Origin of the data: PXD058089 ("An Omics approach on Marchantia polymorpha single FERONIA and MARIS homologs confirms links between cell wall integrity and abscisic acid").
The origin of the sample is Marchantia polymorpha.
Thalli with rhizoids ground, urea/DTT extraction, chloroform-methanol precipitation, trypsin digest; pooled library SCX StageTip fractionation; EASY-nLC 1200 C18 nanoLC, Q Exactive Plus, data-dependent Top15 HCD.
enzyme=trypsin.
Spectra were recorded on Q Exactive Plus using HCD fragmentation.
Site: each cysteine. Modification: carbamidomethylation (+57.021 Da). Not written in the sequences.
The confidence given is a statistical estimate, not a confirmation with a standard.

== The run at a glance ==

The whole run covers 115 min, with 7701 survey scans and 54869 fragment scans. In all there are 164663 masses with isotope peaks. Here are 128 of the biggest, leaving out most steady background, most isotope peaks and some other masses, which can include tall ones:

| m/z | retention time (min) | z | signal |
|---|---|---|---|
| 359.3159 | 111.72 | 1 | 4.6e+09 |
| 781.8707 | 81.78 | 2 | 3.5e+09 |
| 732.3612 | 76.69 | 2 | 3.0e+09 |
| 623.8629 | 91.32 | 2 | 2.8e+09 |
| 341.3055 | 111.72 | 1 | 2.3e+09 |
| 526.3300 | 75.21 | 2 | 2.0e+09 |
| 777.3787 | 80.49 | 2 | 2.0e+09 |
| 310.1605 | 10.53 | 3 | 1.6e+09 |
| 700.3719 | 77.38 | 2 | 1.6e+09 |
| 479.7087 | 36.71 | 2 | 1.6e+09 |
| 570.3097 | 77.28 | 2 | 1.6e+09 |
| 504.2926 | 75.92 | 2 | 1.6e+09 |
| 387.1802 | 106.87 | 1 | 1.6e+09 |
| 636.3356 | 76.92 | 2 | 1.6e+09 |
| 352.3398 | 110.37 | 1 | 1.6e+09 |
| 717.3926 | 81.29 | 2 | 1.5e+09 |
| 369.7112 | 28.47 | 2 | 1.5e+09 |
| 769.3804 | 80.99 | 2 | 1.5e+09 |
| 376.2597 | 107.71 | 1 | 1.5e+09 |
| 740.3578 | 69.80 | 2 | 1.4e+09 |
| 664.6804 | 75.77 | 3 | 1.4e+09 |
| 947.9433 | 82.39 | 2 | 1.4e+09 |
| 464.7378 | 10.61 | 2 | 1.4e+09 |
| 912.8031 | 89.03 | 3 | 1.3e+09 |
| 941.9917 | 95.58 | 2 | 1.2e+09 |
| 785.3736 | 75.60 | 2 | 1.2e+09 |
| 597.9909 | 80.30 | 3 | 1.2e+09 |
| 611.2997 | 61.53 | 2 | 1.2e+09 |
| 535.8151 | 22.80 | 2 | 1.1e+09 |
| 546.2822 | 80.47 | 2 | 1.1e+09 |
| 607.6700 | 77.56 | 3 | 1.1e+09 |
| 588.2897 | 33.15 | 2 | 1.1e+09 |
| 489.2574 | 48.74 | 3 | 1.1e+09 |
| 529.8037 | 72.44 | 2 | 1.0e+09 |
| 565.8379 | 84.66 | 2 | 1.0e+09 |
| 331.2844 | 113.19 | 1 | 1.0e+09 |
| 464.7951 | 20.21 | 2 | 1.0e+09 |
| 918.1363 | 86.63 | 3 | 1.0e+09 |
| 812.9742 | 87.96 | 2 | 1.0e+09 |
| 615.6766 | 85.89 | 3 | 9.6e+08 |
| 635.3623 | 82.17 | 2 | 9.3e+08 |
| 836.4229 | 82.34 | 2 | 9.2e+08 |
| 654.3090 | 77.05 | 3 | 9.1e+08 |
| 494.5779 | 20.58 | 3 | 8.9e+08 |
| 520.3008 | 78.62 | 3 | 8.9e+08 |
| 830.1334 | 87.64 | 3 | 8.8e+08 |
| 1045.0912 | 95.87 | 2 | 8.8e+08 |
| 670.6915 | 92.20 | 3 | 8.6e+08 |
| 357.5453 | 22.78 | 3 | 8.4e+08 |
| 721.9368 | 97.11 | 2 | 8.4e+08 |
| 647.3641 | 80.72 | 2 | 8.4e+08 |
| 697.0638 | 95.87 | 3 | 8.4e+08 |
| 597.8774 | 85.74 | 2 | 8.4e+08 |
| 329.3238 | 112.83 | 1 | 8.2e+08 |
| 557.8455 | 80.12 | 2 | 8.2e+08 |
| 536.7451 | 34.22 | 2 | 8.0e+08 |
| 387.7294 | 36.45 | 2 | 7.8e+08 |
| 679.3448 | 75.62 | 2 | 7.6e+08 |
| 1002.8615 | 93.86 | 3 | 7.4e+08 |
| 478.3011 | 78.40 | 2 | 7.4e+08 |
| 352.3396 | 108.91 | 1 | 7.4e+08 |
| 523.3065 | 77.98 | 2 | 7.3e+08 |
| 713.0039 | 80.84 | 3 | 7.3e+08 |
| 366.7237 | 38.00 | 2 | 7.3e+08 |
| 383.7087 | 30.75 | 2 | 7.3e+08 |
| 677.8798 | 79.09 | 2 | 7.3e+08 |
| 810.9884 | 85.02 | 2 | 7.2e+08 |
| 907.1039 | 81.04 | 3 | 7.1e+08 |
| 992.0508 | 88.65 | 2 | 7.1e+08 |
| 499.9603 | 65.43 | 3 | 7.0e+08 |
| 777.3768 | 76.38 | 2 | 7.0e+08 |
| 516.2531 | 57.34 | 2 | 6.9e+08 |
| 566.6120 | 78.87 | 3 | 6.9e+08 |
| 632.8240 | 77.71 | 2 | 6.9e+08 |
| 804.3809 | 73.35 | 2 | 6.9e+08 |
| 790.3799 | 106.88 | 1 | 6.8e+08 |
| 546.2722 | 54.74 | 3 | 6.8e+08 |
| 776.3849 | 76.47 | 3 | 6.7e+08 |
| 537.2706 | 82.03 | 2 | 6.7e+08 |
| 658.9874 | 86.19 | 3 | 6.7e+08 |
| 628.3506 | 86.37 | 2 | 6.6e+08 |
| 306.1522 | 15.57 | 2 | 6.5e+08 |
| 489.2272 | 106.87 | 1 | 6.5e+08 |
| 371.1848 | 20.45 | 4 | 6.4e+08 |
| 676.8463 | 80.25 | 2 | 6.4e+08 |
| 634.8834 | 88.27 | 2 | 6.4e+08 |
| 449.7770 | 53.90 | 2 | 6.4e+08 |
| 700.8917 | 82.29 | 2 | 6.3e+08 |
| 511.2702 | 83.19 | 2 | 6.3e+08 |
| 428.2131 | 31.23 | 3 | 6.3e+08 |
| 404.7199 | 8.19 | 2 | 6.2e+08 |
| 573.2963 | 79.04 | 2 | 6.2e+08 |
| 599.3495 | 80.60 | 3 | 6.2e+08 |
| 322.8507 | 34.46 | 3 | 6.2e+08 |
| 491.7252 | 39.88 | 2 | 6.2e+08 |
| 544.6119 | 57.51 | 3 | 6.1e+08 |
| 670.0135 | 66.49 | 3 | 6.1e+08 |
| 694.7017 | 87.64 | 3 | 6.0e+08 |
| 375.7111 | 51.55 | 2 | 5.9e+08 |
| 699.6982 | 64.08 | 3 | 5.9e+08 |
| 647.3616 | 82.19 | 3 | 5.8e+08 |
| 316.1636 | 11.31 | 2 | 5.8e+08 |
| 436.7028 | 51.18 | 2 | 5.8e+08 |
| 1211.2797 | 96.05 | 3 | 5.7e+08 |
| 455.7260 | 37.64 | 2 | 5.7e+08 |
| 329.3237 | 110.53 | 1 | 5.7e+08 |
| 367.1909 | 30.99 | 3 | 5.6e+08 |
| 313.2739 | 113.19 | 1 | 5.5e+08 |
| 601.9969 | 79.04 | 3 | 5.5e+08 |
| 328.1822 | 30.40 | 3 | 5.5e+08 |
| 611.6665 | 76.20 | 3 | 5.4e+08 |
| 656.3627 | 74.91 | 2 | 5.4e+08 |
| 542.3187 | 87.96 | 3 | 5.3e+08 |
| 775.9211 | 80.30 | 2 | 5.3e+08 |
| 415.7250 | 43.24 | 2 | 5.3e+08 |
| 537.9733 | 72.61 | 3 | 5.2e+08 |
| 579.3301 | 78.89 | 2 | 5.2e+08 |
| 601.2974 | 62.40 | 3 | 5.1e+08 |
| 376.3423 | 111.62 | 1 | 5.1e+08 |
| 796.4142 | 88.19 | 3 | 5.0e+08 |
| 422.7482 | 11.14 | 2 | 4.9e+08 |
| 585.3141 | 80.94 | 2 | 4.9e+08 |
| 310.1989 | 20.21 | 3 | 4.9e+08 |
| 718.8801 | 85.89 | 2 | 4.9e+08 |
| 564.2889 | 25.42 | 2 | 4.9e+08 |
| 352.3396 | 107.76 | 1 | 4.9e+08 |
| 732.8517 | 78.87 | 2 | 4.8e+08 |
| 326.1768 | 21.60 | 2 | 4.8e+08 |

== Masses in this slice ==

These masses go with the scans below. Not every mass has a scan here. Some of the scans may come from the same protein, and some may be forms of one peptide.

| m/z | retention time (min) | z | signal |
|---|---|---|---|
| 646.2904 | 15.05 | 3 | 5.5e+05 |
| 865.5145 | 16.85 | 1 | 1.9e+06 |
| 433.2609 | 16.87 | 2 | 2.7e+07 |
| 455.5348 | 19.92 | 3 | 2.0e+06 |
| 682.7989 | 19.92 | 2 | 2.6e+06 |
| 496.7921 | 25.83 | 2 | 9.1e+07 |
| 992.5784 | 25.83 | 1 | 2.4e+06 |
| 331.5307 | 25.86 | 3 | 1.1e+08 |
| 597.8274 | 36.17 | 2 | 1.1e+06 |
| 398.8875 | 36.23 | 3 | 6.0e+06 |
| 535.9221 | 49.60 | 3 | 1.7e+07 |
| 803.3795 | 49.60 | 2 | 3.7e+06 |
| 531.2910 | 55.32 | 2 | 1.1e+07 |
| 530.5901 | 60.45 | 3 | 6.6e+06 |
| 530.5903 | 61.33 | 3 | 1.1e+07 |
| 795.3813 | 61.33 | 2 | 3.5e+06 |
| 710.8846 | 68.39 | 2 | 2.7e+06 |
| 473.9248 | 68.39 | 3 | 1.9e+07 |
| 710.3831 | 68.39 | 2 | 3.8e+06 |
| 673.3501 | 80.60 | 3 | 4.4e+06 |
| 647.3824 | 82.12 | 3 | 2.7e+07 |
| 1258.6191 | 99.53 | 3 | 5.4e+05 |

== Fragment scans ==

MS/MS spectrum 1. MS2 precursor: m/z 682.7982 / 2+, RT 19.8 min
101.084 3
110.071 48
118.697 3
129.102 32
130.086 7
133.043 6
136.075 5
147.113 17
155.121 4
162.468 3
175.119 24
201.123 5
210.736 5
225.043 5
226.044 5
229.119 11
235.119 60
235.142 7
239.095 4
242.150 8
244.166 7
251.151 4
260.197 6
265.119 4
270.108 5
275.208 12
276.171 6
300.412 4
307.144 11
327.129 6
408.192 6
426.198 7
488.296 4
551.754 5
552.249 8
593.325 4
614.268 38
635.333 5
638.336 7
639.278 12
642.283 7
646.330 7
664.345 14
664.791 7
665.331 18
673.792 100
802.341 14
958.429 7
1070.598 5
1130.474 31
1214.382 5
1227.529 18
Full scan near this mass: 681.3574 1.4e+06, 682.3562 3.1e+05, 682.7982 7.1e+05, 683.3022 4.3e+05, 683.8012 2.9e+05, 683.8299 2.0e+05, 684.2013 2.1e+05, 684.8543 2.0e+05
Ranked matches:
1. HPGDGVYSGSTCK, 99%
From: Plasma membrane ATPase (AXG93_1731s1010, A0A176VW81)
Fragment ions: 110.071 = imm H, 129.102 = y(1)-H2O, 130.086 = y(1)-NH3, 133.043 = imm C(cam), 136.075 = imm Y, 147.113 = y(1), 235.119 = b(2), 270.108 = PGD internal, 307.144 = y(2), 327.129 = PGDG internal, 408.192 = y(3), 426.198 = PGDGV internal, 552.249 = y(5), 614.268 = y(12)++, 639.278 = y(6), 673.792 = p-H2O++, 802.341 = y(7), 958.429 = y(9), 1130.474 = y(11), 1227.529 = y(12)

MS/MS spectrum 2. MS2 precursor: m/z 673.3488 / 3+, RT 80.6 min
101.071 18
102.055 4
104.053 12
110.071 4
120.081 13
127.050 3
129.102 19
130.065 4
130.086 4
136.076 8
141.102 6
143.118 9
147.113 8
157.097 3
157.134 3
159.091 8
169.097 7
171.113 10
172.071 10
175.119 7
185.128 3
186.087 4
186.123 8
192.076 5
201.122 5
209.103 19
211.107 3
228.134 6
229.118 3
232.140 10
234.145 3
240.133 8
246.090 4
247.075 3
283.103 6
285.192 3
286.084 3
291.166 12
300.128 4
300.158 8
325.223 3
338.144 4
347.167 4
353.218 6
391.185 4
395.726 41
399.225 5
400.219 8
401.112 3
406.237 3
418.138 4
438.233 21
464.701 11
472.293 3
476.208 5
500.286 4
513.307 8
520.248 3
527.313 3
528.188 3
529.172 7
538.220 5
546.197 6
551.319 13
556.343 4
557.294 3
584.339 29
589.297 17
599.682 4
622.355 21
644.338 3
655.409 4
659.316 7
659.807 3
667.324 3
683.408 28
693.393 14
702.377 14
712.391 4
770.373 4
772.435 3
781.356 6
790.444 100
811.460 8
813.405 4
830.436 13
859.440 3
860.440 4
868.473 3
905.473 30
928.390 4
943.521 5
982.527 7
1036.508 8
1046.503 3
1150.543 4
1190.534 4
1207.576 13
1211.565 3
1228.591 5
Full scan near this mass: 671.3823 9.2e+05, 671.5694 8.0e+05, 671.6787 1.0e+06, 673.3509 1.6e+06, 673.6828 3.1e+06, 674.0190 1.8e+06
Ranked matches:
1. VGKDLAVQGNMDPAALFGSK, 99%
From: Uroporphyrinogen decarboxylase (AXG93_4461s1010, A0A176WS67)
Fragment ions: 101.071 = imm Q, 104.053 = imm M, 120.081 = imm F, 129.102 = a(2), 130.086 = y(1)-NH3, 141.102 = PA-CO internal, 143.118 = AV-CO internal, 147.113 = y(1), 157.097 = b(2), 157.134 = LA-CO internal, 169.097 = PA internal, 171.113 = AV internal, 172.071 = GN internal, 185.128 = LA internal, 186.087 = QG internal, 186.123 = GK internal, 201.122 = DL-CO internal, 211.107 = y(4)-NH3++, 228.134 = VQ internal, 229.118 = DL internal, 234.145 = y(2), 240.133 = PAA internal, 246.090 = NM internal, 247.075 = MD internal, 285.192 = b(3), 291.166 = y(3), 300.128 = QGN internal, 353.218 = PAAL internal, 395.726 = y(8)++, 399.225 = DLAV internal, 400.219 = b(4), 406.237 = b(8)++, 418.138 = GNMD internal, 438.233 = y(4), 500.286 = PAALF internal, 513.307 = b(5), 551.319 = y(5), 556.343 = a(6), 557.294 = b(11)++, 584.339 = b(6), 622.355 = y(6), 655.409 = a(7), 659.316 = y(13)-H2O++, 659.807 = y(13)-NH3++, 683.408 = b(7), 693.393 = y(7), 772.435 = y(8)-H2O, 790.444 = y(8), 811.460 = b(8), 905.473 = y(9), 982.527 = b(10), 1036.508 = y(10), 1207.576 = y(12), 1211.565 = b(12)-NH3, 1228.591 = b(12)
Likely co-fragmented peptide: AHPDVFNM(+15.99)M(+15.99)LQILEDGR, charge 3, m/z 673.32; its peaks: 175.119 = y(1), 209.103 = b(2), 232.140 = y(2), 347.167 = y(3), 476.208 = y(4), 520.248 = b(5), 589.297 = y(5), 702.377 = y(6), 781.356 = b(7), 830.436 = y(7), 943.521 = y(8)

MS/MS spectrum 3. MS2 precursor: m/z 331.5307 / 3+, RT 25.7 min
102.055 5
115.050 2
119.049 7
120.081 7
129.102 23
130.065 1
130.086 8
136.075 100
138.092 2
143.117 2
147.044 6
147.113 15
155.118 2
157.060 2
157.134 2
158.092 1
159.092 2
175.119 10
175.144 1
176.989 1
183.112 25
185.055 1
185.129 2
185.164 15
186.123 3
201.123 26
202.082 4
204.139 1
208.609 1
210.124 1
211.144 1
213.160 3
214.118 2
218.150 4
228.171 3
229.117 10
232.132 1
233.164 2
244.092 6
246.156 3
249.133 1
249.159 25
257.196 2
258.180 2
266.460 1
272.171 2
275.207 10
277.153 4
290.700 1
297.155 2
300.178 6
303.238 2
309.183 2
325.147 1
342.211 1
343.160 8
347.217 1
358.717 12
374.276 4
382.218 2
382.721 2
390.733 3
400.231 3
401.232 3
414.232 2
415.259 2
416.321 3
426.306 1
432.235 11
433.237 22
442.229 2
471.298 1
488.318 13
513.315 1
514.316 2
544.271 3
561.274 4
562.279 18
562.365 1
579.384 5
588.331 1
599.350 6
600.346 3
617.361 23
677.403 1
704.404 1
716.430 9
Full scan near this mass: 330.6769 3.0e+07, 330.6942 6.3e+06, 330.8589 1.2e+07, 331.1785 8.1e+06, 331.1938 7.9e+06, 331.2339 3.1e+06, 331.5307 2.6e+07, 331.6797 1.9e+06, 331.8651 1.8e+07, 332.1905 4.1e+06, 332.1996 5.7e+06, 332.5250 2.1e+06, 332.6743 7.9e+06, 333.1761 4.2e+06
Ranked matches:
1. YIVENVKK, 99%
From: Uroporphyrinogen decarboxylase (AXG93_4461s1010, A0A176WS67)
Fragment ions: 102.055 = imm E, 129.102 = y(1)-H2O, 130.086 = y(1)-NH3, 136.075 = imm Y, 147.113 = y(1), 185.164 = IV-CO internal, 186.123 = NV-CO internal, 201.123 = VE-CO internal, 213.160 = IV internal, 214.118 = NV internal, 228.171 = VK internal, 229.117 = VE internal, 244.092 = EN internal, 249.159 = a(2), 257.196 = y(2)-H2O, 258.180 = y(2)-NH3, 275.207 = y(2), 277.153 = b(2), 300.178 = y(5)-H2O++, 309.183 = y(5)++, 325.147 = VEN-H2O internal, 342.211 = NVK internal, 343.160 = VEN internal, 358.717 = y(6)++, 374.276 = y(3), 415.259 = y(7)++, 442.229 = VENV internal, 488.318 = y(4), 599.350 = y(5)-H2O, 617.361 = y(5), 716.430 = y(6)

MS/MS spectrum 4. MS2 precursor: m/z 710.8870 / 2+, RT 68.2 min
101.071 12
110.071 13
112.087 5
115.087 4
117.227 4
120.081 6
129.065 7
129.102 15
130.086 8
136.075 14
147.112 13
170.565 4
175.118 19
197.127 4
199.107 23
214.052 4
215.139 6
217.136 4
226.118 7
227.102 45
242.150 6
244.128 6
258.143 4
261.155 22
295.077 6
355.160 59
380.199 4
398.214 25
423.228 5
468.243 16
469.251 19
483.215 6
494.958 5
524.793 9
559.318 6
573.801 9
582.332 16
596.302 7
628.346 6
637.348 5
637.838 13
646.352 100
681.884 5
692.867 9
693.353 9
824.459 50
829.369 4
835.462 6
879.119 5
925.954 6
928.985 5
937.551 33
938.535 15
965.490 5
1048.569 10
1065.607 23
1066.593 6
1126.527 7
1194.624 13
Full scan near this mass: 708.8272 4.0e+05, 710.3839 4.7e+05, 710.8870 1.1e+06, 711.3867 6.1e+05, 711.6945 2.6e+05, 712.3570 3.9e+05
Ranked matches:
1. GAPEQILELAHNK picked at isotope +1, 99%
From: Plasma membrane ATPase (AXG93_1731s1010, A0A176VW81)
Fragment ions: 101.071 = a(2), 110.071 = imm H, 129.065 = b(2), 129.102 = y(1)-H2O, 130.086 = y(1)-NH3, 147.112 = y(1), 199.107 = PE-CO internal, 226.118 = b(3), 227.102 = PE internal, 242.150 = QI internal, 244.128 = y(2)-NH3, 261.155 = y(2), 355.160 = b(4), 398.214 = y(3), 468.243 = PEQI internal, 469.251 = y(4), 483.215 = b(5), 524.793 = y(9)-NH3++, 582.332 = y(5), 596.302 = b(6), 637.348 = y(11)-H2O++, 637.838 = y(11)-NH3++, 646.352 = y(11)++, 824.459 = y(7), 937.551 = y(8), 1048.569 = y(9)-NH3, 1065.607 = y(9)

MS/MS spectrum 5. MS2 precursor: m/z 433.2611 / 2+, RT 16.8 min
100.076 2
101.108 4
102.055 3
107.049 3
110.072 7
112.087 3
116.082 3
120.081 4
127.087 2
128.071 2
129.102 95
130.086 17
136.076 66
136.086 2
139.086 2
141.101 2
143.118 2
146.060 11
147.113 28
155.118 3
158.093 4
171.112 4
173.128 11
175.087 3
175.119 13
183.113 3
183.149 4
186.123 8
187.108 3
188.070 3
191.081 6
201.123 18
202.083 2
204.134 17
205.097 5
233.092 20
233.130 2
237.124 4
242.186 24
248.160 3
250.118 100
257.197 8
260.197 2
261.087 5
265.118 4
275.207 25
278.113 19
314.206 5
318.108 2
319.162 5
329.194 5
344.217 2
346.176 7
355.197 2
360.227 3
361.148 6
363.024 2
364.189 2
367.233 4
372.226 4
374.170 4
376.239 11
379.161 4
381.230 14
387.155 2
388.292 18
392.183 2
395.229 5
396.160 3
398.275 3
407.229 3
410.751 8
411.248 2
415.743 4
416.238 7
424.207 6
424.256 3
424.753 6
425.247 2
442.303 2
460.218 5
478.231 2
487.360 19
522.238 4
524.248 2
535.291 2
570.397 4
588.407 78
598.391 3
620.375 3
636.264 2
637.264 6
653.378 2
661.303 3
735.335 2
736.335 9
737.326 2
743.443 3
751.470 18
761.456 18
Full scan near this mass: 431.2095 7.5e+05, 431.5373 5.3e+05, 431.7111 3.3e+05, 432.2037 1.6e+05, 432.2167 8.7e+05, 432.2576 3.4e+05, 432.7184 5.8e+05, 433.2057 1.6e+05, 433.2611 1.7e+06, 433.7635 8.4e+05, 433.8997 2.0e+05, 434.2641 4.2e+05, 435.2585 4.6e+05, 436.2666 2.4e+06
Ranked matches:
1. NYTVIKK, 99%
From: Uroporphyrinogen decarboxylase (AXG93_4461s1010, A0A176WS67)
Fragment ions: 101.108 = imm K, 129.102 = y(1)-H2O, 130.086 = y(1)-NH3, 136.076 = imm Y, 147.113 = y(1), 173.128 = TV-CO internal, 183.113 = TV-H2O internal, 201.123 = TV internal, 237.124 = YT-CO internal, 242.186 = IK internal, 250.118 = a(2), 257.197 = y(2)-H2O, 261.087 = b(2)-NH3, 265.118 = YT internal, 275.207 = y(2), 278.113 = b(2), 314.206 = TVI internal, 346.176 = YTV-H2O internal, 361.148 = b(3)-H2O, 364.189 = YTV internal, 367.233 = y(6)-H2O++, 376.239 = y(6)++, 379.161 = b(3), 388.292 = y(3), 424.256 = p-H2O++, 442.303 = TVIK internal, 460.218 = b(4)-H2O, 478.231 = b(4), 487.360 = y(4), 570.397 = y(5)-H2O, 588.407 = y(5), 751.470 = y(6)

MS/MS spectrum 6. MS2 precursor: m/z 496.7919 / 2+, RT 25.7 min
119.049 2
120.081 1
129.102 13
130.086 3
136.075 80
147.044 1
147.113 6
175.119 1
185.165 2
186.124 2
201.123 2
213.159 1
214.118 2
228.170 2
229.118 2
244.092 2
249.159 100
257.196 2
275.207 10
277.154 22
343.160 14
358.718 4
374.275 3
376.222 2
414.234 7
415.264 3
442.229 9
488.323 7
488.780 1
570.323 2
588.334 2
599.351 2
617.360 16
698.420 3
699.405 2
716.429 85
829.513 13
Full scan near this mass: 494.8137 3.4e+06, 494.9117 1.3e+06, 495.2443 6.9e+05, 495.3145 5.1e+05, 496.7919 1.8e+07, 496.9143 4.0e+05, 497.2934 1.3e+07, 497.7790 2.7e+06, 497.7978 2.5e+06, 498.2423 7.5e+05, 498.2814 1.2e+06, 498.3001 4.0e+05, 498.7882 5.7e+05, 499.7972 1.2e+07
The same neutral mass as scan 3, in a different charge state and at about the same time. Recurring here: scan 3's y(1), y(2), y(3), y(4), y(5), y(6), y(6)++ and y(7)++.
Ranked matches:
1. YIVENVKK, 99%
From: Uroporphyrinogen decarboxylase (AXG93_4461s1010, A0A176WS67)
Fragment ions: 129.102 = y(1)-H2O, 130.086 = y(1)-NH3, 136.075 = imm Y, 147.113 = y(1), 185.165 = IV-CO internal, 186.124 = NV-CO internal, 201.123 = VE-CO internal, 213.159 = IV internal, 214.118 = NV internal, 228.170 = VK internal, 229.118 = VE internal, 244.092 = EN internal, 249.159 = a(2), 257.196 = y(2)-H2O, 275.207 = y(2), 277.154 = b(2), 343.160 = VEN internal, 358.718 = y(6)++, 374.275 = y(3), 376.222 = b(3), 415.264 = y(7)++, 442.229 = VENV internal, 488.323 = y(4), 599.351 = y(5)-H2O, 617.360 = y(5), 698.420 = y(6)-H2O, 699.405 = y(6)-NH3, 716.429 = y(6), 829.513 = y(7)

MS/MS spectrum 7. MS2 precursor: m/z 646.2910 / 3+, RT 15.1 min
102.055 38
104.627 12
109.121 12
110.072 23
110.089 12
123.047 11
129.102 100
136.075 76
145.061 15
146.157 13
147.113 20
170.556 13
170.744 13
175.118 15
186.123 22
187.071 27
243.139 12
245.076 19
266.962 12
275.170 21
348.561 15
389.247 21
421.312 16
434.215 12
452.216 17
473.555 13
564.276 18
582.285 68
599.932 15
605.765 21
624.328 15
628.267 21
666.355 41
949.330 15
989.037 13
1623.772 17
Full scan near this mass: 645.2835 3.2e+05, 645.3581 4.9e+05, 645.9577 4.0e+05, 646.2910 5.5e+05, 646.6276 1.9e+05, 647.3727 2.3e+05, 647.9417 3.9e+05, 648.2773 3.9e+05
Ranked matches: unidentified

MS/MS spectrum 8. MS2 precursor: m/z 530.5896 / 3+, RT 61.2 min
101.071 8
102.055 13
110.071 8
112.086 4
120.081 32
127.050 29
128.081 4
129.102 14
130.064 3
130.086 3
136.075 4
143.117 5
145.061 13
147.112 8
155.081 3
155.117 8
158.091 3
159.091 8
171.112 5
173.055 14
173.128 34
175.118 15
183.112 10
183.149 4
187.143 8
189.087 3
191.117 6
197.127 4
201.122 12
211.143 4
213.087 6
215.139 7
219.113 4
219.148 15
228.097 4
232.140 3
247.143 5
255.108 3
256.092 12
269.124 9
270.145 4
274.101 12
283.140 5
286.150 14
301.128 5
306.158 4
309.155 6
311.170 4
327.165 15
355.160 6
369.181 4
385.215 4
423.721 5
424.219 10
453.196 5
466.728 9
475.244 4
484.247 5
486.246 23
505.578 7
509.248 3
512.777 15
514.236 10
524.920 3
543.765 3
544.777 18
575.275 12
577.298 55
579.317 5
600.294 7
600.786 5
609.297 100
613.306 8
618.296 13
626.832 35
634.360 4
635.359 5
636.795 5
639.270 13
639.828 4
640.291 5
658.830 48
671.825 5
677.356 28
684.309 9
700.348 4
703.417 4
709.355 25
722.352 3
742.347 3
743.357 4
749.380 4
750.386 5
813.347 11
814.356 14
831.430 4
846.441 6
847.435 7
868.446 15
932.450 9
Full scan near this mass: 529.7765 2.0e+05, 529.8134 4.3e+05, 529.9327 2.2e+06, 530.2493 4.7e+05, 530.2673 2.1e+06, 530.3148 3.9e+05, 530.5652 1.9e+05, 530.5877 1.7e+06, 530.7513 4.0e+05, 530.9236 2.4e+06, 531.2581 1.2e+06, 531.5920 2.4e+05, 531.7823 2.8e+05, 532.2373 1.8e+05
Ranked matches:
1. GDTVERPPVWM(+15.99)MR, 90%
2. GDTVERPPVWMM(+15.99)R, 5%
The fragments leave the site open.
From: Uroporphyrinogen decarboxylase (AXG93_4461s1010, A0A176WS67)
Fragment ions (first sequence): 102.055 = imm E, 112.086 = imm R-NH3, 145.061 = a(2), 158.091 = y(1)-NH3, 159.091 = imm W, 173.055 = b(2), 175.118 = y(1), 256.092 = b(3)-H2O, 274.101 = b(3), 306.158 = y(2), 355.160 = b(4)-H2O, 369.181 = b(7)-H2O++, 453.196 = y(3), 466.728 = y(7)++, 512.777 = y(8)-CH4SO++, 524.920 = p-NH3+++, 544.777 = y(8)++, 575.275 = y(4)-CH4SO, 577.298 = y(9)-CH4SO++, 600.294 = y(9)-H2O++, 600.786 = y(9)-NH3++, 609.297 = y(9)++, 626.832 = y(10)-CH4SO++, 639.270 = y(4), 658.830 = y(10)++, 677.356 = y(11)-CH4SO++, 700.348 = y(11)-H2O++, 709.355 = y(11)++, 868.446 = y(7)-CH4SO, 932.450 = y(7)
Likely co-fragmented peptide: YHGGVVEPDAATLMK, charge 3, m/z 529.93; its peaks: 147.112 = y(1), 301.128 = b(2), 514.236 = b(5), 613.306 = b(6), 634.360 = y(6), 742.347 = b(7), 749.380 = y(7), 846.441 = y(8)

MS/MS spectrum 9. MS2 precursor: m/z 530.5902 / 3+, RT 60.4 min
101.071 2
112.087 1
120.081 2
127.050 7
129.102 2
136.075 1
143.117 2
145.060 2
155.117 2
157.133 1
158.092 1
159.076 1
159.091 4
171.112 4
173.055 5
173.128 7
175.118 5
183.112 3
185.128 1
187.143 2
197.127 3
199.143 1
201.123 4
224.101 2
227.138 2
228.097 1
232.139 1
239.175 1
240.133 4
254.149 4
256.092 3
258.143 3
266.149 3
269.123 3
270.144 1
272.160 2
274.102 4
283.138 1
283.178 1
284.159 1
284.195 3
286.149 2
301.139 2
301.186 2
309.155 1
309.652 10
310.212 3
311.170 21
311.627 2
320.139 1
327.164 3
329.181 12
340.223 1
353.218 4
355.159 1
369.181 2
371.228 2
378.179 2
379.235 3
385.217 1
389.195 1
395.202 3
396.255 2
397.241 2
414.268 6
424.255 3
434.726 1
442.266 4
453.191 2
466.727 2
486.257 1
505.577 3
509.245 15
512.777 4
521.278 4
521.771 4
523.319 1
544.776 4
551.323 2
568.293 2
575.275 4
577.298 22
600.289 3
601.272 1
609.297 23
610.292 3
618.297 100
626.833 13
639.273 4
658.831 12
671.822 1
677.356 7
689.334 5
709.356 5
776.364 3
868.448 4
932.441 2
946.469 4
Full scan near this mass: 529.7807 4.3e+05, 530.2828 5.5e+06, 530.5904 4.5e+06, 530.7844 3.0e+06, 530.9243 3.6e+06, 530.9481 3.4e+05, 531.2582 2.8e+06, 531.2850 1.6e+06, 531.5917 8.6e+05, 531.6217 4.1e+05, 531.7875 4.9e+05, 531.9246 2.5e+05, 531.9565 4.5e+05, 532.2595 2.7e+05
Same precursor as scan 8. Shared peaks include scan 8's y(3), y(4), y(7), y(7)++, y(8)++, y(9)++, y(10)++ and y(11)++.
Ranked matches:
1. GDTVERPPVWM(+15.99)MR, 65%
2. GDTVERPPVWMM(+15.99)R, 35%
The fragments leave the site open.
From: Uroporphyrinogen decarboxylase (AXG93_4461s1010, A0A176WS67)
Fragment ions (first sequence): 112.087 = imm R-NH3, 145.060 = a(2), 158.092 = y(1)-NH3, 159.091 = imm W, 173.055 = b(2), 175.118 = y(1), 256.092 = b(3)-H2O, 274.102 = b(3), 311.627 = y(4)-NH3++, 320.139 = y(4)++, 355.159 = b(4)-H2O, 369.181 = b(7)-H2O++, 389.195 = y(3)-CH4SO, 434.726 = y(7)-CH4SO++, 453.191 = y(3), 466.727 = y(7)++, 512.777 = y(8)-CH4SO++, 544.776 = y(8)++, 575.275 = y(4)-CH4SO, 577.298 = y(9)-CH4SO++, 600.289 = y(9)-H2O++, 609.297 = y(9)++, 626.833 = y(10)-CH4SO++, 639.273 = y(4), 658.831 = y(10)++, 677.356 = y(11)-CH4SO++, 709.356 = y(11)++, 868.448 = y(7)-CH4SO, 932.441 = y(7)

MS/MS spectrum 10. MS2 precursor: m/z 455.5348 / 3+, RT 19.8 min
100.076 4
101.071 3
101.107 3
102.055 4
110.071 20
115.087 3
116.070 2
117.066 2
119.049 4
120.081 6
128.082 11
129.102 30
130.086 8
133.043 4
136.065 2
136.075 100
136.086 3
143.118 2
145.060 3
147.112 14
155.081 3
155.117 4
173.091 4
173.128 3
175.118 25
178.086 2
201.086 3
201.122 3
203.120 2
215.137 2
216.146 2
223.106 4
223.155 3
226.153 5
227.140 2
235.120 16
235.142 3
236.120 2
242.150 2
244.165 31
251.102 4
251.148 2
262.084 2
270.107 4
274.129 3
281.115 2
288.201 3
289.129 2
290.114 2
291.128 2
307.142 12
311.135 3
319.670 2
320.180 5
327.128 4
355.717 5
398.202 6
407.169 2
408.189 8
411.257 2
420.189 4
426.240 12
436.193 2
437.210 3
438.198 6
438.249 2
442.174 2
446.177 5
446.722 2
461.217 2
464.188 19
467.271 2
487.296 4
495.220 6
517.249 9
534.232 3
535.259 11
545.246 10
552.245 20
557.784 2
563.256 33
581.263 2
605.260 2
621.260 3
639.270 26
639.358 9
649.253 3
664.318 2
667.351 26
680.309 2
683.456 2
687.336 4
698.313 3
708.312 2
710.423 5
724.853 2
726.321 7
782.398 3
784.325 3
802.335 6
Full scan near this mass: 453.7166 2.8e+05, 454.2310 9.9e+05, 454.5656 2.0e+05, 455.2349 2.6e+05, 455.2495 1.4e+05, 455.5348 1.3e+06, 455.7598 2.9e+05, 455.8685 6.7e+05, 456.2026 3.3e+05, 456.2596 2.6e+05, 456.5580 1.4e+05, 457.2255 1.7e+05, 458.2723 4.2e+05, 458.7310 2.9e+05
Same neutral mass as scan 1, at another charge and at about the same time. The peaks in common include that scan's b(2), y(1), y(2), y(3), y(5), y(6) and y(7).
Ranked matches:
1. HPGDGVYSGSTCK, 99%
From: Plasma membrane ATPase (AXG93_1731s1010, A0A176VW81)
Fragment ions: 101.107 = imm K, 110.071 = imm H, 117.066 = SG-CO internal, 129.102 = y(1)-H2O, 130.086 = y(1)-NH3, 133.043 = imm C(cam), 136.075 = imm Y, 145.060 = SG internal, 147.112 = y(1), 155.081 = PG internal, 223.106 = YS-CO internal, 235.120 = b(2), 251.102 = YS internal, 262.084 = TC internal, 270.107 = PGD internal, 274.129 = b(3)-H2O, 290.114 = y(2)-NH3, 307.142 = y(2), 311.135 = y(6)-H2O++, 327.128 = PGDG internal, 407.169 = b(4), 408.189 = y(3), 436.193 = a(5), 446.177 = b(5)-H2O, 464.188 = b(5), 495.220 = y(4), 534.232 = y(5)-H2O, 535.259 = a(6), 545.246 = b(6)-H2O, 552.245 = y(5), 563.256 = b(6), 605.260 = y(12)-H2O++, 621.260 = y(6)-H2O, 639.270 = y(6), 708.312 = b(7)-H2O, 726.321 = b(7), 784.325 = y(7)-H2O, 802.335 = y(7)

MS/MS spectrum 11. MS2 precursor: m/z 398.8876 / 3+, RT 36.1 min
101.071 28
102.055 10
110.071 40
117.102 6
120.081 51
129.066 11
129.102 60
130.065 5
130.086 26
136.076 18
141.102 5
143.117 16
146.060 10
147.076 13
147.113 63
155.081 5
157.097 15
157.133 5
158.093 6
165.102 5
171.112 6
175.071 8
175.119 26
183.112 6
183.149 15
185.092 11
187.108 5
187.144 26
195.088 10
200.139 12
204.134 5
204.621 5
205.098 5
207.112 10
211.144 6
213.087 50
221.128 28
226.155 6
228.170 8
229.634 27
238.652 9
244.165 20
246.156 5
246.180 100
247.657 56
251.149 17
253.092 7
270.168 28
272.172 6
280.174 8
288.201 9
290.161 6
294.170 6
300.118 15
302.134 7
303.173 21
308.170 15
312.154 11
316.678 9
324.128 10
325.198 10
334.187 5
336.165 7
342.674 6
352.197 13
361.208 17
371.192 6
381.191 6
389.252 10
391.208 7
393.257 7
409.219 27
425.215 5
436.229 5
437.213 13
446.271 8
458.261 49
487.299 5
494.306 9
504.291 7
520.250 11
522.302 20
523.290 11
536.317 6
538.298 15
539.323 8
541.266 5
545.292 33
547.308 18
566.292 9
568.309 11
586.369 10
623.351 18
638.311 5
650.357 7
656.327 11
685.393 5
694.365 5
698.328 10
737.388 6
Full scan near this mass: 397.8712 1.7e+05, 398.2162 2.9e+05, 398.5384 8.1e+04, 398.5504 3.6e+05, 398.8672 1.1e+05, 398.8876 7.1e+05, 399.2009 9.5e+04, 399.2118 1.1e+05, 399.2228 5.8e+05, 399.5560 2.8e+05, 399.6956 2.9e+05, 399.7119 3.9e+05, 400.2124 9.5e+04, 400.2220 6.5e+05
Ranked matches:
1. TLHGLQSPDVK, 99%
From: Plasma membrane ATPase (AXG93_1731s1010, A0A176VW81)
Fragment ions: 101.071 = imm Q, 110.071 = imm H, 129.102 = y(1)-H2O, 130.086 = y(1)-NH3, 147.113 = y(1), 187.144 = a(2), 228.170 = y(2)-H2O, 229.634 = y(4)++, 246.180 = y(2), 300.118 = SPD internal, 308.170 = LHG internal, 312.154 = PDV internal, 316.678 = b(6)-H2O++, 334.187 = b(3)-H2O, 352.197 = b(3), 361.208 = y(3), 391.208 = b(4)-H2O, 409.219 = b(4), 436.229 = HGLQ internal, 458.261 = y(4), 494.306 = a(5), 504.291 = b(5)-H2O, 522.302 = b(5), 538.298 = y(10)-H2O++, 545.292 = y(5), 547.308 = y(10)++, 650.357 = b(6), 656.327 = y(6)-NH3, 737.388 = b(7)

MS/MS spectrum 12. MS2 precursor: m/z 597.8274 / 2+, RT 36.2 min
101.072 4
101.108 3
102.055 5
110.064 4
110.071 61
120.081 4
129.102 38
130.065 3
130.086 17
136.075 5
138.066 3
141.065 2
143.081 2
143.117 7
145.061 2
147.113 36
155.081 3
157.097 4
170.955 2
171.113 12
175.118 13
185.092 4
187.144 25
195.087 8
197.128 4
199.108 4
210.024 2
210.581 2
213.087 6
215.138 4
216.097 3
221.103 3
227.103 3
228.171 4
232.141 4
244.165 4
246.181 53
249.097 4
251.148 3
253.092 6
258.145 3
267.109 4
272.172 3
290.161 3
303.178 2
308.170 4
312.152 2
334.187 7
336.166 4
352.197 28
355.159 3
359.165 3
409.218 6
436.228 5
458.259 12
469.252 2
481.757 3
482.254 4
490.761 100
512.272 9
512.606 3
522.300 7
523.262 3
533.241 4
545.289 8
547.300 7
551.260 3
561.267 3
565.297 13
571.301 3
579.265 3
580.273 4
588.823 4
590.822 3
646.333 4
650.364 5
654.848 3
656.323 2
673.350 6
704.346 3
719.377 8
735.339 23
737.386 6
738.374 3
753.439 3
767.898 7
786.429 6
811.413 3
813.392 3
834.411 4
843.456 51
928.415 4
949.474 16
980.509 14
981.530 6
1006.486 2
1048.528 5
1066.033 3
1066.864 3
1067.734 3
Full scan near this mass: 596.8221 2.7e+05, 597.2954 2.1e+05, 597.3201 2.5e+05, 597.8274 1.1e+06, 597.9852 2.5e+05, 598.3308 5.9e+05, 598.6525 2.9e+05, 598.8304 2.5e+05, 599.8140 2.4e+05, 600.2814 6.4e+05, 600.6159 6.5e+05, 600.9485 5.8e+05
Same neutral mass as scan 11, at another charge and at about the same time. Recurring here: scan 11's b(5), b(6), b(7), y(1), y(2), y(4), y(5) and y(10)++.
Ranked matches:
1. TLHGLQSPDVK, 99%
From: Plasma membrane ATPase (AXG93_1731s1010, A0A176VW81)
Fragment ions: 101.072 = imm Q, 101.108 = imm K, 110.071 = imm H, 129.102 = y(1)-H2O, 130.086 = y(1)-NH3, 143.117 = GL-CO internal, 147.113 = y(1), 157.097 = SP-CO internal, 171.113 = GL internal, 185.092 = SP internal, 187.144 = a(2), 195.087 = HG internal, 197.128 = b(2)-H2O, 213.087 = PD internal, 215.138 = b(2), 216.097 = QS internal, 228.171 = y(2)-H2O, 246.181 = y(2), 251.148 = LH internal, 308.170 = LHG internal, 312.152 = PDV internal, 334.187 = b(3)-H2O, 352.197 = b(3), 409.218 = b(4), 436.228 = HGLQ internal, 458.259 = y(4), 481.757 = y(9)-H2O++, 482.254 = y(9)-NH3++, 490.761 = y(9)++, 522.300 = b(5), 545.289 = y(5), 547.300 = y(10)++, 588.823 = p-H2O++, 650.364 = b(6), 656.323 = y(6)-NH3, 673.350 = y(6), 719.377 = b(7)-H2O, 737.386 = b(7), 786.429 = y(7), 843.456 = y(8), 949.474 = b(9), 980.509 = y(9), 1048.528 = b(10)

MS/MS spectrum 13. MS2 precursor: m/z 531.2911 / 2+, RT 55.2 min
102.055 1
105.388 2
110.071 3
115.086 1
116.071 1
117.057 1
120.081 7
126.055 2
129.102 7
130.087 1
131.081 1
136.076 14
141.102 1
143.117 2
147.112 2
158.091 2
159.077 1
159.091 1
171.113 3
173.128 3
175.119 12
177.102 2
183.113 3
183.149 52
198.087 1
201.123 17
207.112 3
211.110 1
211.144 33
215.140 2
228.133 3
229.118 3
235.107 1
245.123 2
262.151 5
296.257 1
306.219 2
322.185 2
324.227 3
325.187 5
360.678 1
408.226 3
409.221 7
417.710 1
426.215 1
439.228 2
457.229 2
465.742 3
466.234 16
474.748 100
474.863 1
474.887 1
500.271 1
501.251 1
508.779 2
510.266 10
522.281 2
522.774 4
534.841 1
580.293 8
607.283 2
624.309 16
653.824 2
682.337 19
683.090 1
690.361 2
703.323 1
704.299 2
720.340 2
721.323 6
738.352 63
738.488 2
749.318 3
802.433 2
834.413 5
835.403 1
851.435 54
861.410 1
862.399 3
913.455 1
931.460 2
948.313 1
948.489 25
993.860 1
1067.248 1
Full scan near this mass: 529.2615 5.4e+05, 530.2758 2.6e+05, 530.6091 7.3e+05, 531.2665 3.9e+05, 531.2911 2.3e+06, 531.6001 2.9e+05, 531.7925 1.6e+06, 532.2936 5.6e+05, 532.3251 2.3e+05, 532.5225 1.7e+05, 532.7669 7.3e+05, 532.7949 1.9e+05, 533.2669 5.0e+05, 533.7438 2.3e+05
Ranked matches:
1. LPLNNTFSR, 99%
From: Plastid lipid-associated protein/fibrillin conserved domain-containing protein (AXG93_4368s1520, A0A176VZP0)
Fragment ions: 120.081 = imm F, 158.091 = y(1)-NH3, 175.119 = y(1), 183.149 = a(2), 207.112 = FS-CO internal, 211.144 = b(2), 228.133 = LN internal, 235.107 = FS internal, 245.123 = y(2)-NH3, 262.151 = y(2), 306.219 = b(3)-H2O, 324.227 = b(3), 325.187 = PLN internal, 360.678 = y(6)-H2O++, 409.221 = y(3), 417.710 = y(7)-NH3++, 439.228 = PLNN internal, 465.742 = y(8)-H2O++, 466.234 = y(8)-NH3++, 474.748 = y(8)++, 510.266 = y(4), 522.281 = p-H2O++, 522.774 = p-NH3++, 607.283 = y(5)-NH3, 624.309 = y(5), 720.340 = y(6)-H2O, 721.323 = y(6)-NH3, 738.352 = y(6), 834.413 = y(7)-NH3, 851.435 = y(7), 931.460 = y(8)-NH3, 948.489 = y(8)

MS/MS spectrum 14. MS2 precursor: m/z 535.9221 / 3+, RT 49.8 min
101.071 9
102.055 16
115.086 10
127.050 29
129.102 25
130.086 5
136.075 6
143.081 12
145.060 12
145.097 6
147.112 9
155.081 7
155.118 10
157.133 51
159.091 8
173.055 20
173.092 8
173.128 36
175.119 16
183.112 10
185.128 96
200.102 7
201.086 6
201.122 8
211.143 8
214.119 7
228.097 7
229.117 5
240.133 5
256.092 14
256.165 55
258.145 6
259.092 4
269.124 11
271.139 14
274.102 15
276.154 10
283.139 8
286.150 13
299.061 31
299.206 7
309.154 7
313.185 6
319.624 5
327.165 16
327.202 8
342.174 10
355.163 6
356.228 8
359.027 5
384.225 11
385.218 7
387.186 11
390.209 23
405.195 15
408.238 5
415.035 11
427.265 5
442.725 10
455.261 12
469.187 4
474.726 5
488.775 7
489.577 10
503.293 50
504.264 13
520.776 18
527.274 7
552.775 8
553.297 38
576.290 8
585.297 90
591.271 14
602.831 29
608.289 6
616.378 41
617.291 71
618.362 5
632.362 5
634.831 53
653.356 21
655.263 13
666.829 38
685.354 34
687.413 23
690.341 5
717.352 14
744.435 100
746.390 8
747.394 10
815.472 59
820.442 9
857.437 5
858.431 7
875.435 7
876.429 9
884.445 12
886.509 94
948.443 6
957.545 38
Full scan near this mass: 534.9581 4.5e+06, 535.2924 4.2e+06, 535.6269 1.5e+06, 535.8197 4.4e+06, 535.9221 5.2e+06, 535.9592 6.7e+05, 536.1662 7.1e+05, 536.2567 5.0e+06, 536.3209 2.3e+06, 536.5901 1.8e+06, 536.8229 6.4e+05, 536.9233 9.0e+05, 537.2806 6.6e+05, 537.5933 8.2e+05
Against scan 8, the neutral mass is about 16.00 Da heavier. The peaks in common include that scan's b(2), b(3) and y(1). Moved by the same mass, divided by the ion's charge: that scan's y(3) to 469.187, y(4) to 655.263, y(7) to 948.443, y(7)++ to 474.726, y(8)++ to 552.775.
Ranked matches:
1. GDTVERPPVWM(+15.99)M(+15.99)R, 90%
From: Uroporphyrinogen decarboxylase (AXG93_4461s1010, A0A176WS67)
Fragment ions: 102.055 = imm E, 145.060 = a(2), 159.091 = imm W, 173.055 = b(2), 175.119 = y(1), 256.092 = b(3)-H2O, 274.102 = b(3), 319.624 = y(4)-NH3++, 355.163 = b(4)-H2O, 442.725 = y(7)-CH4SO++, 469.187 = y(3), 474.726 = y(7)++, 520.776 = y(8)-CH4SO++, 552.775 = y(8)++, 585.297 = y(9)-CH4SO++, 591.271 = y(4)-CH4SO, 608.289 = y(9)-H2O++, 617.291 = y(9)++, 634.831 = y(10)-CH4SO++, 655.263 = y(4), 666.829 = y(10)++, 685.354 = y(11)-CH4SO++, 690.341 = y(5)-CH4SO, 717.352 = y(11)++, 884.445 = y(7)-CH4SO, 948.443 = y(7)
Likely co-fragmented peptide: KKLDATAEELVEEK, charge 3, m/z 534.96; its peaks: 147.112 = y(1), 276.154 = y(2), 405.195 = y(3), 504.264 = y(4), 746.390 = y(6), 875.435 = y(7)

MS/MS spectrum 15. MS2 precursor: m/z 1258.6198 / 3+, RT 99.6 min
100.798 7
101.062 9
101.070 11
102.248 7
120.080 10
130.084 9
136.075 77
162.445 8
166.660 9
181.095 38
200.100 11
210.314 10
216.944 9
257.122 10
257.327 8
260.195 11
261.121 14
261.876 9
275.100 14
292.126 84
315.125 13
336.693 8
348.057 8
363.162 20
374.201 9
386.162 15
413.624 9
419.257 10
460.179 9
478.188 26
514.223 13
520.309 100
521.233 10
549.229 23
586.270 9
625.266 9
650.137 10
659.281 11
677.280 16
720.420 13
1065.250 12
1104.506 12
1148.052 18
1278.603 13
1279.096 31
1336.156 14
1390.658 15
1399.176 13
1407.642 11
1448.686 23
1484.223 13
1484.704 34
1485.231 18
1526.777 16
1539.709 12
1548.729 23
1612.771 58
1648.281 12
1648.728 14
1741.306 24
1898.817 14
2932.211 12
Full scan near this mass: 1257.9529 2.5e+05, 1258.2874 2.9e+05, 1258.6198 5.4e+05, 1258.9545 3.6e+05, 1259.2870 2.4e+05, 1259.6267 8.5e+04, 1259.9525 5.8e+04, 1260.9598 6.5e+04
Ranked matches:
1. YQADAGAQAVQIFDSWGTHLSPADFEVFSLPYIK picked at isotope +2, 65%
2. YQADAGAQ(+0.98)AVQIFDSWGTHLSPADFEVFSLPYIK picked at isotope +1, 20%
Deamidation and a 13C precursor both add about 1 Da.
From: Uroporphyrinogen decarboxylase (AXG93_4461s1010, A0A176WS67)
Fragment ions (first sequence): 101.070 = imm Q, 120.080 = imm F, 130.084 = y(1)-NH3, 136.075 = imm Y, 200.100 = QA internal, 257.122 = GAQ internal, 260.195 = y(2), 261.121 = PY internal, 275.100 = b(2)-NH3, 292.126 = b(2), 315.125 = QAD internal, 363.162 = b(3), 374.201 = LPY internal, 386.162 = QADA internal, 460.179 = b(4)-H2O, 478.188 = b(4), 520.309 = y(4), 521.233 = a(5), 549.229 = b(5), 659.281 = b(7)-H2O, 677.280 = b(7), 720.420 = y(6), 1278.603 = y(22)++, 1279.096 = y(22)++ M+1, 1390.658 = y(24)-NH3++, 1399.176 = y(24)++, 1484.223 = y(26)++

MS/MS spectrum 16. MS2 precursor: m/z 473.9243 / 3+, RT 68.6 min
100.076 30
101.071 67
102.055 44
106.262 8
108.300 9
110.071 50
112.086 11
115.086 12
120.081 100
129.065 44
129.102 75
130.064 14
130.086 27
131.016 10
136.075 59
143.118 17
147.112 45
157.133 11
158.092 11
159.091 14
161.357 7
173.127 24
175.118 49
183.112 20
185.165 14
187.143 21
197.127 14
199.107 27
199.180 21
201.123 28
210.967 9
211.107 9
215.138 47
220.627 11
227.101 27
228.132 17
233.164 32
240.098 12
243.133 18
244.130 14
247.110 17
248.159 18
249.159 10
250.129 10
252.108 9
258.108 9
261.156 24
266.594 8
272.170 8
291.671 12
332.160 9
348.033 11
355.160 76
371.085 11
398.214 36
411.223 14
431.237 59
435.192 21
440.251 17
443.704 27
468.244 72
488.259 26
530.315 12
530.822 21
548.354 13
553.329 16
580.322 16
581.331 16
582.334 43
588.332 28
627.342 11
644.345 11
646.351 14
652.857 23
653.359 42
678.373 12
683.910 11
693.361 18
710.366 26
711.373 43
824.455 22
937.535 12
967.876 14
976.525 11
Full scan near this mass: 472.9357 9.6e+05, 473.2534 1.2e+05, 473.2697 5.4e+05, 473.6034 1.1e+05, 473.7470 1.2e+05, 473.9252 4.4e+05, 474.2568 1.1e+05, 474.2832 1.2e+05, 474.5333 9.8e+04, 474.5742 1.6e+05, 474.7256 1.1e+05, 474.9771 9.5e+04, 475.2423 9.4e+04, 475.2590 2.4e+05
Ranked matches:
1. GAPEQILELAHNK, 99%
From: Plasma membrane ATPase (AXG93_1731s1010, A0A176VW81)
Fragment ions: 101.071 = a(2), 102.055 = imm E, 110.071 = imm H, 129.065 = b(2), 129.102 = y(1)-H2O, 130.086 = y(1)-NH3, 147.112 = y(1), 244.130 = y(2)-NH3, 261.156 = y(2), 291.671 = y(5)++, 355.160 = b(4), 398.214 = y(3), 431.237 = y(11)+++, 468.244 = p-NH3+++, 581.331 = PEQIL internal, 582.334 = y(5), 646.351 = y(11)++, 693.361 = y(6)-H2O, 710.366 = PEQILE internal, 711.373 = y(6), 824.455 = y(7), 937.535 = y(8)

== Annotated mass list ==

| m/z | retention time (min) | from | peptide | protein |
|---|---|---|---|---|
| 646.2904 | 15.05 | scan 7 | no label | - |
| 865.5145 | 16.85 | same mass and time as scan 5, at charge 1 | NYTVIKK | Uroporphyrinogen decarboxylase (A0A176WS67) |
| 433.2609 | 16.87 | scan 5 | NYTVIKK | Uroporphyrinogen decarboxylase (A0A176WS67) |
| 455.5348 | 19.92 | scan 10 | HPGDGVYSGSTCK | Plasma membrane ATPase (A0A176VW81) |
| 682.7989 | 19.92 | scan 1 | HPGDGVYSGSTCK | Plasma membrane ATPase (A0A176VW81) |
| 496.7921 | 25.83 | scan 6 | YIVENVKK | Uroporphyrinogen decarboxylase (A0A176WS67) |
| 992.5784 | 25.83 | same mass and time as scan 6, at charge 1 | YIVENVKK | Uroporphyrinogen decarboxylase (A0A176WS67) |
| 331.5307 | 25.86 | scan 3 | YIVENVKK | Uroporphyrinogen decarboxylase (A0A176WS67) |
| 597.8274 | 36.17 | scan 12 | TLHGLQSPDVK | Plasma membrane ATPase (A0A176VW81) |
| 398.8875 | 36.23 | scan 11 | TLHGLQSPDVK | Plasma membrane ATPase (A0A176VW81) |
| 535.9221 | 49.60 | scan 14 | GDTVERPPVWM(+15.99)M(+15.99)R | Uroporphyrinogen decarboxylase (A0A176WS67) |
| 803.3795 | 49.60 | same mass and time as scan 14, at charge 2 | GDTVERPPVWM(+15.99)M(+15.99)R | Uroporphyrinogen decarboxylase (A0A176WS67) |
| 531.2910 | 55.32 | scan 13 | LPLNNTFSR | Plastid lipid-associated protein/fibrillin conserved domain-containing protein (A0A176VZP0) |
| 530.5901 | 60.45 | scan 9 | GDTVERPPVWM(+15.99)MR (site uncertain) | Uroporphyrinogen decarboxylase (A0A176WS67) |
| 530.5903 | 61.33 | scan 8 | GDTVERPPVWM(+15.99)MR (site uncertain) | Uroporphyrinogen decarboxylase (A0A176WS67) |
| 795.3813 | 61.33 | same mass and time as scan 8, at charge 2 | GDTVERPPVWM(+15.99)MR (site uncertain) | Uroporphyrinogen decarboxylase (A0A176WS67) |
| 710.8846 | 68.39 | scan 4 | GAPEQILELAHNK picked at isotope +1 | Plasma membrane ATPase (A0A176VW81) |
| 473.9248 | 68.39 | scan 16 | GAPEQILELAHNK | Plasma membrane ATPase (A0A176VW81) |
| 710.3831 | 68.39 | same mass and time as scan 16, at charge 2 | GAPEQILELAHNK | Plasma membrane ATPase (A0A176VW81) |
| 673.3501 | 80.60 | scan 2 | VGKDLAVQGNMDPAALFGSK | Uroporphyrinogen decarboxylase (A0A176WS67) |
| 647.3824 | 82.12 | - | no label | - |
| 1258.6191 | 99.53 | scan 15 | YQADAGAQAVQIFDSWGTHLSPADFEVFSLPYIK picked at isotope +2 (uncertain) | Uroporphyrinogen decarboxylase (A0A176WS67) |

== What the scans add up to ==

- Scans 1, 4, 10, 11, 12 and 16: 3 peptides of Plasma membrane ATPase (AXG93_1731s1010, A0A176VW81). These scans cover residues 361-373, 594-606 and 1051-1061 of its 1118 residues.
- Scans 2, 3, 5, 6, 8, 9, 14 and 15: 5 peptides of Uroporphyrinogen decarboxylase (AXG93_4461s1010, A0A176WS67). These scans cover residues 78-90, 226-232, 258-299 and 343-362 of its 410 residues.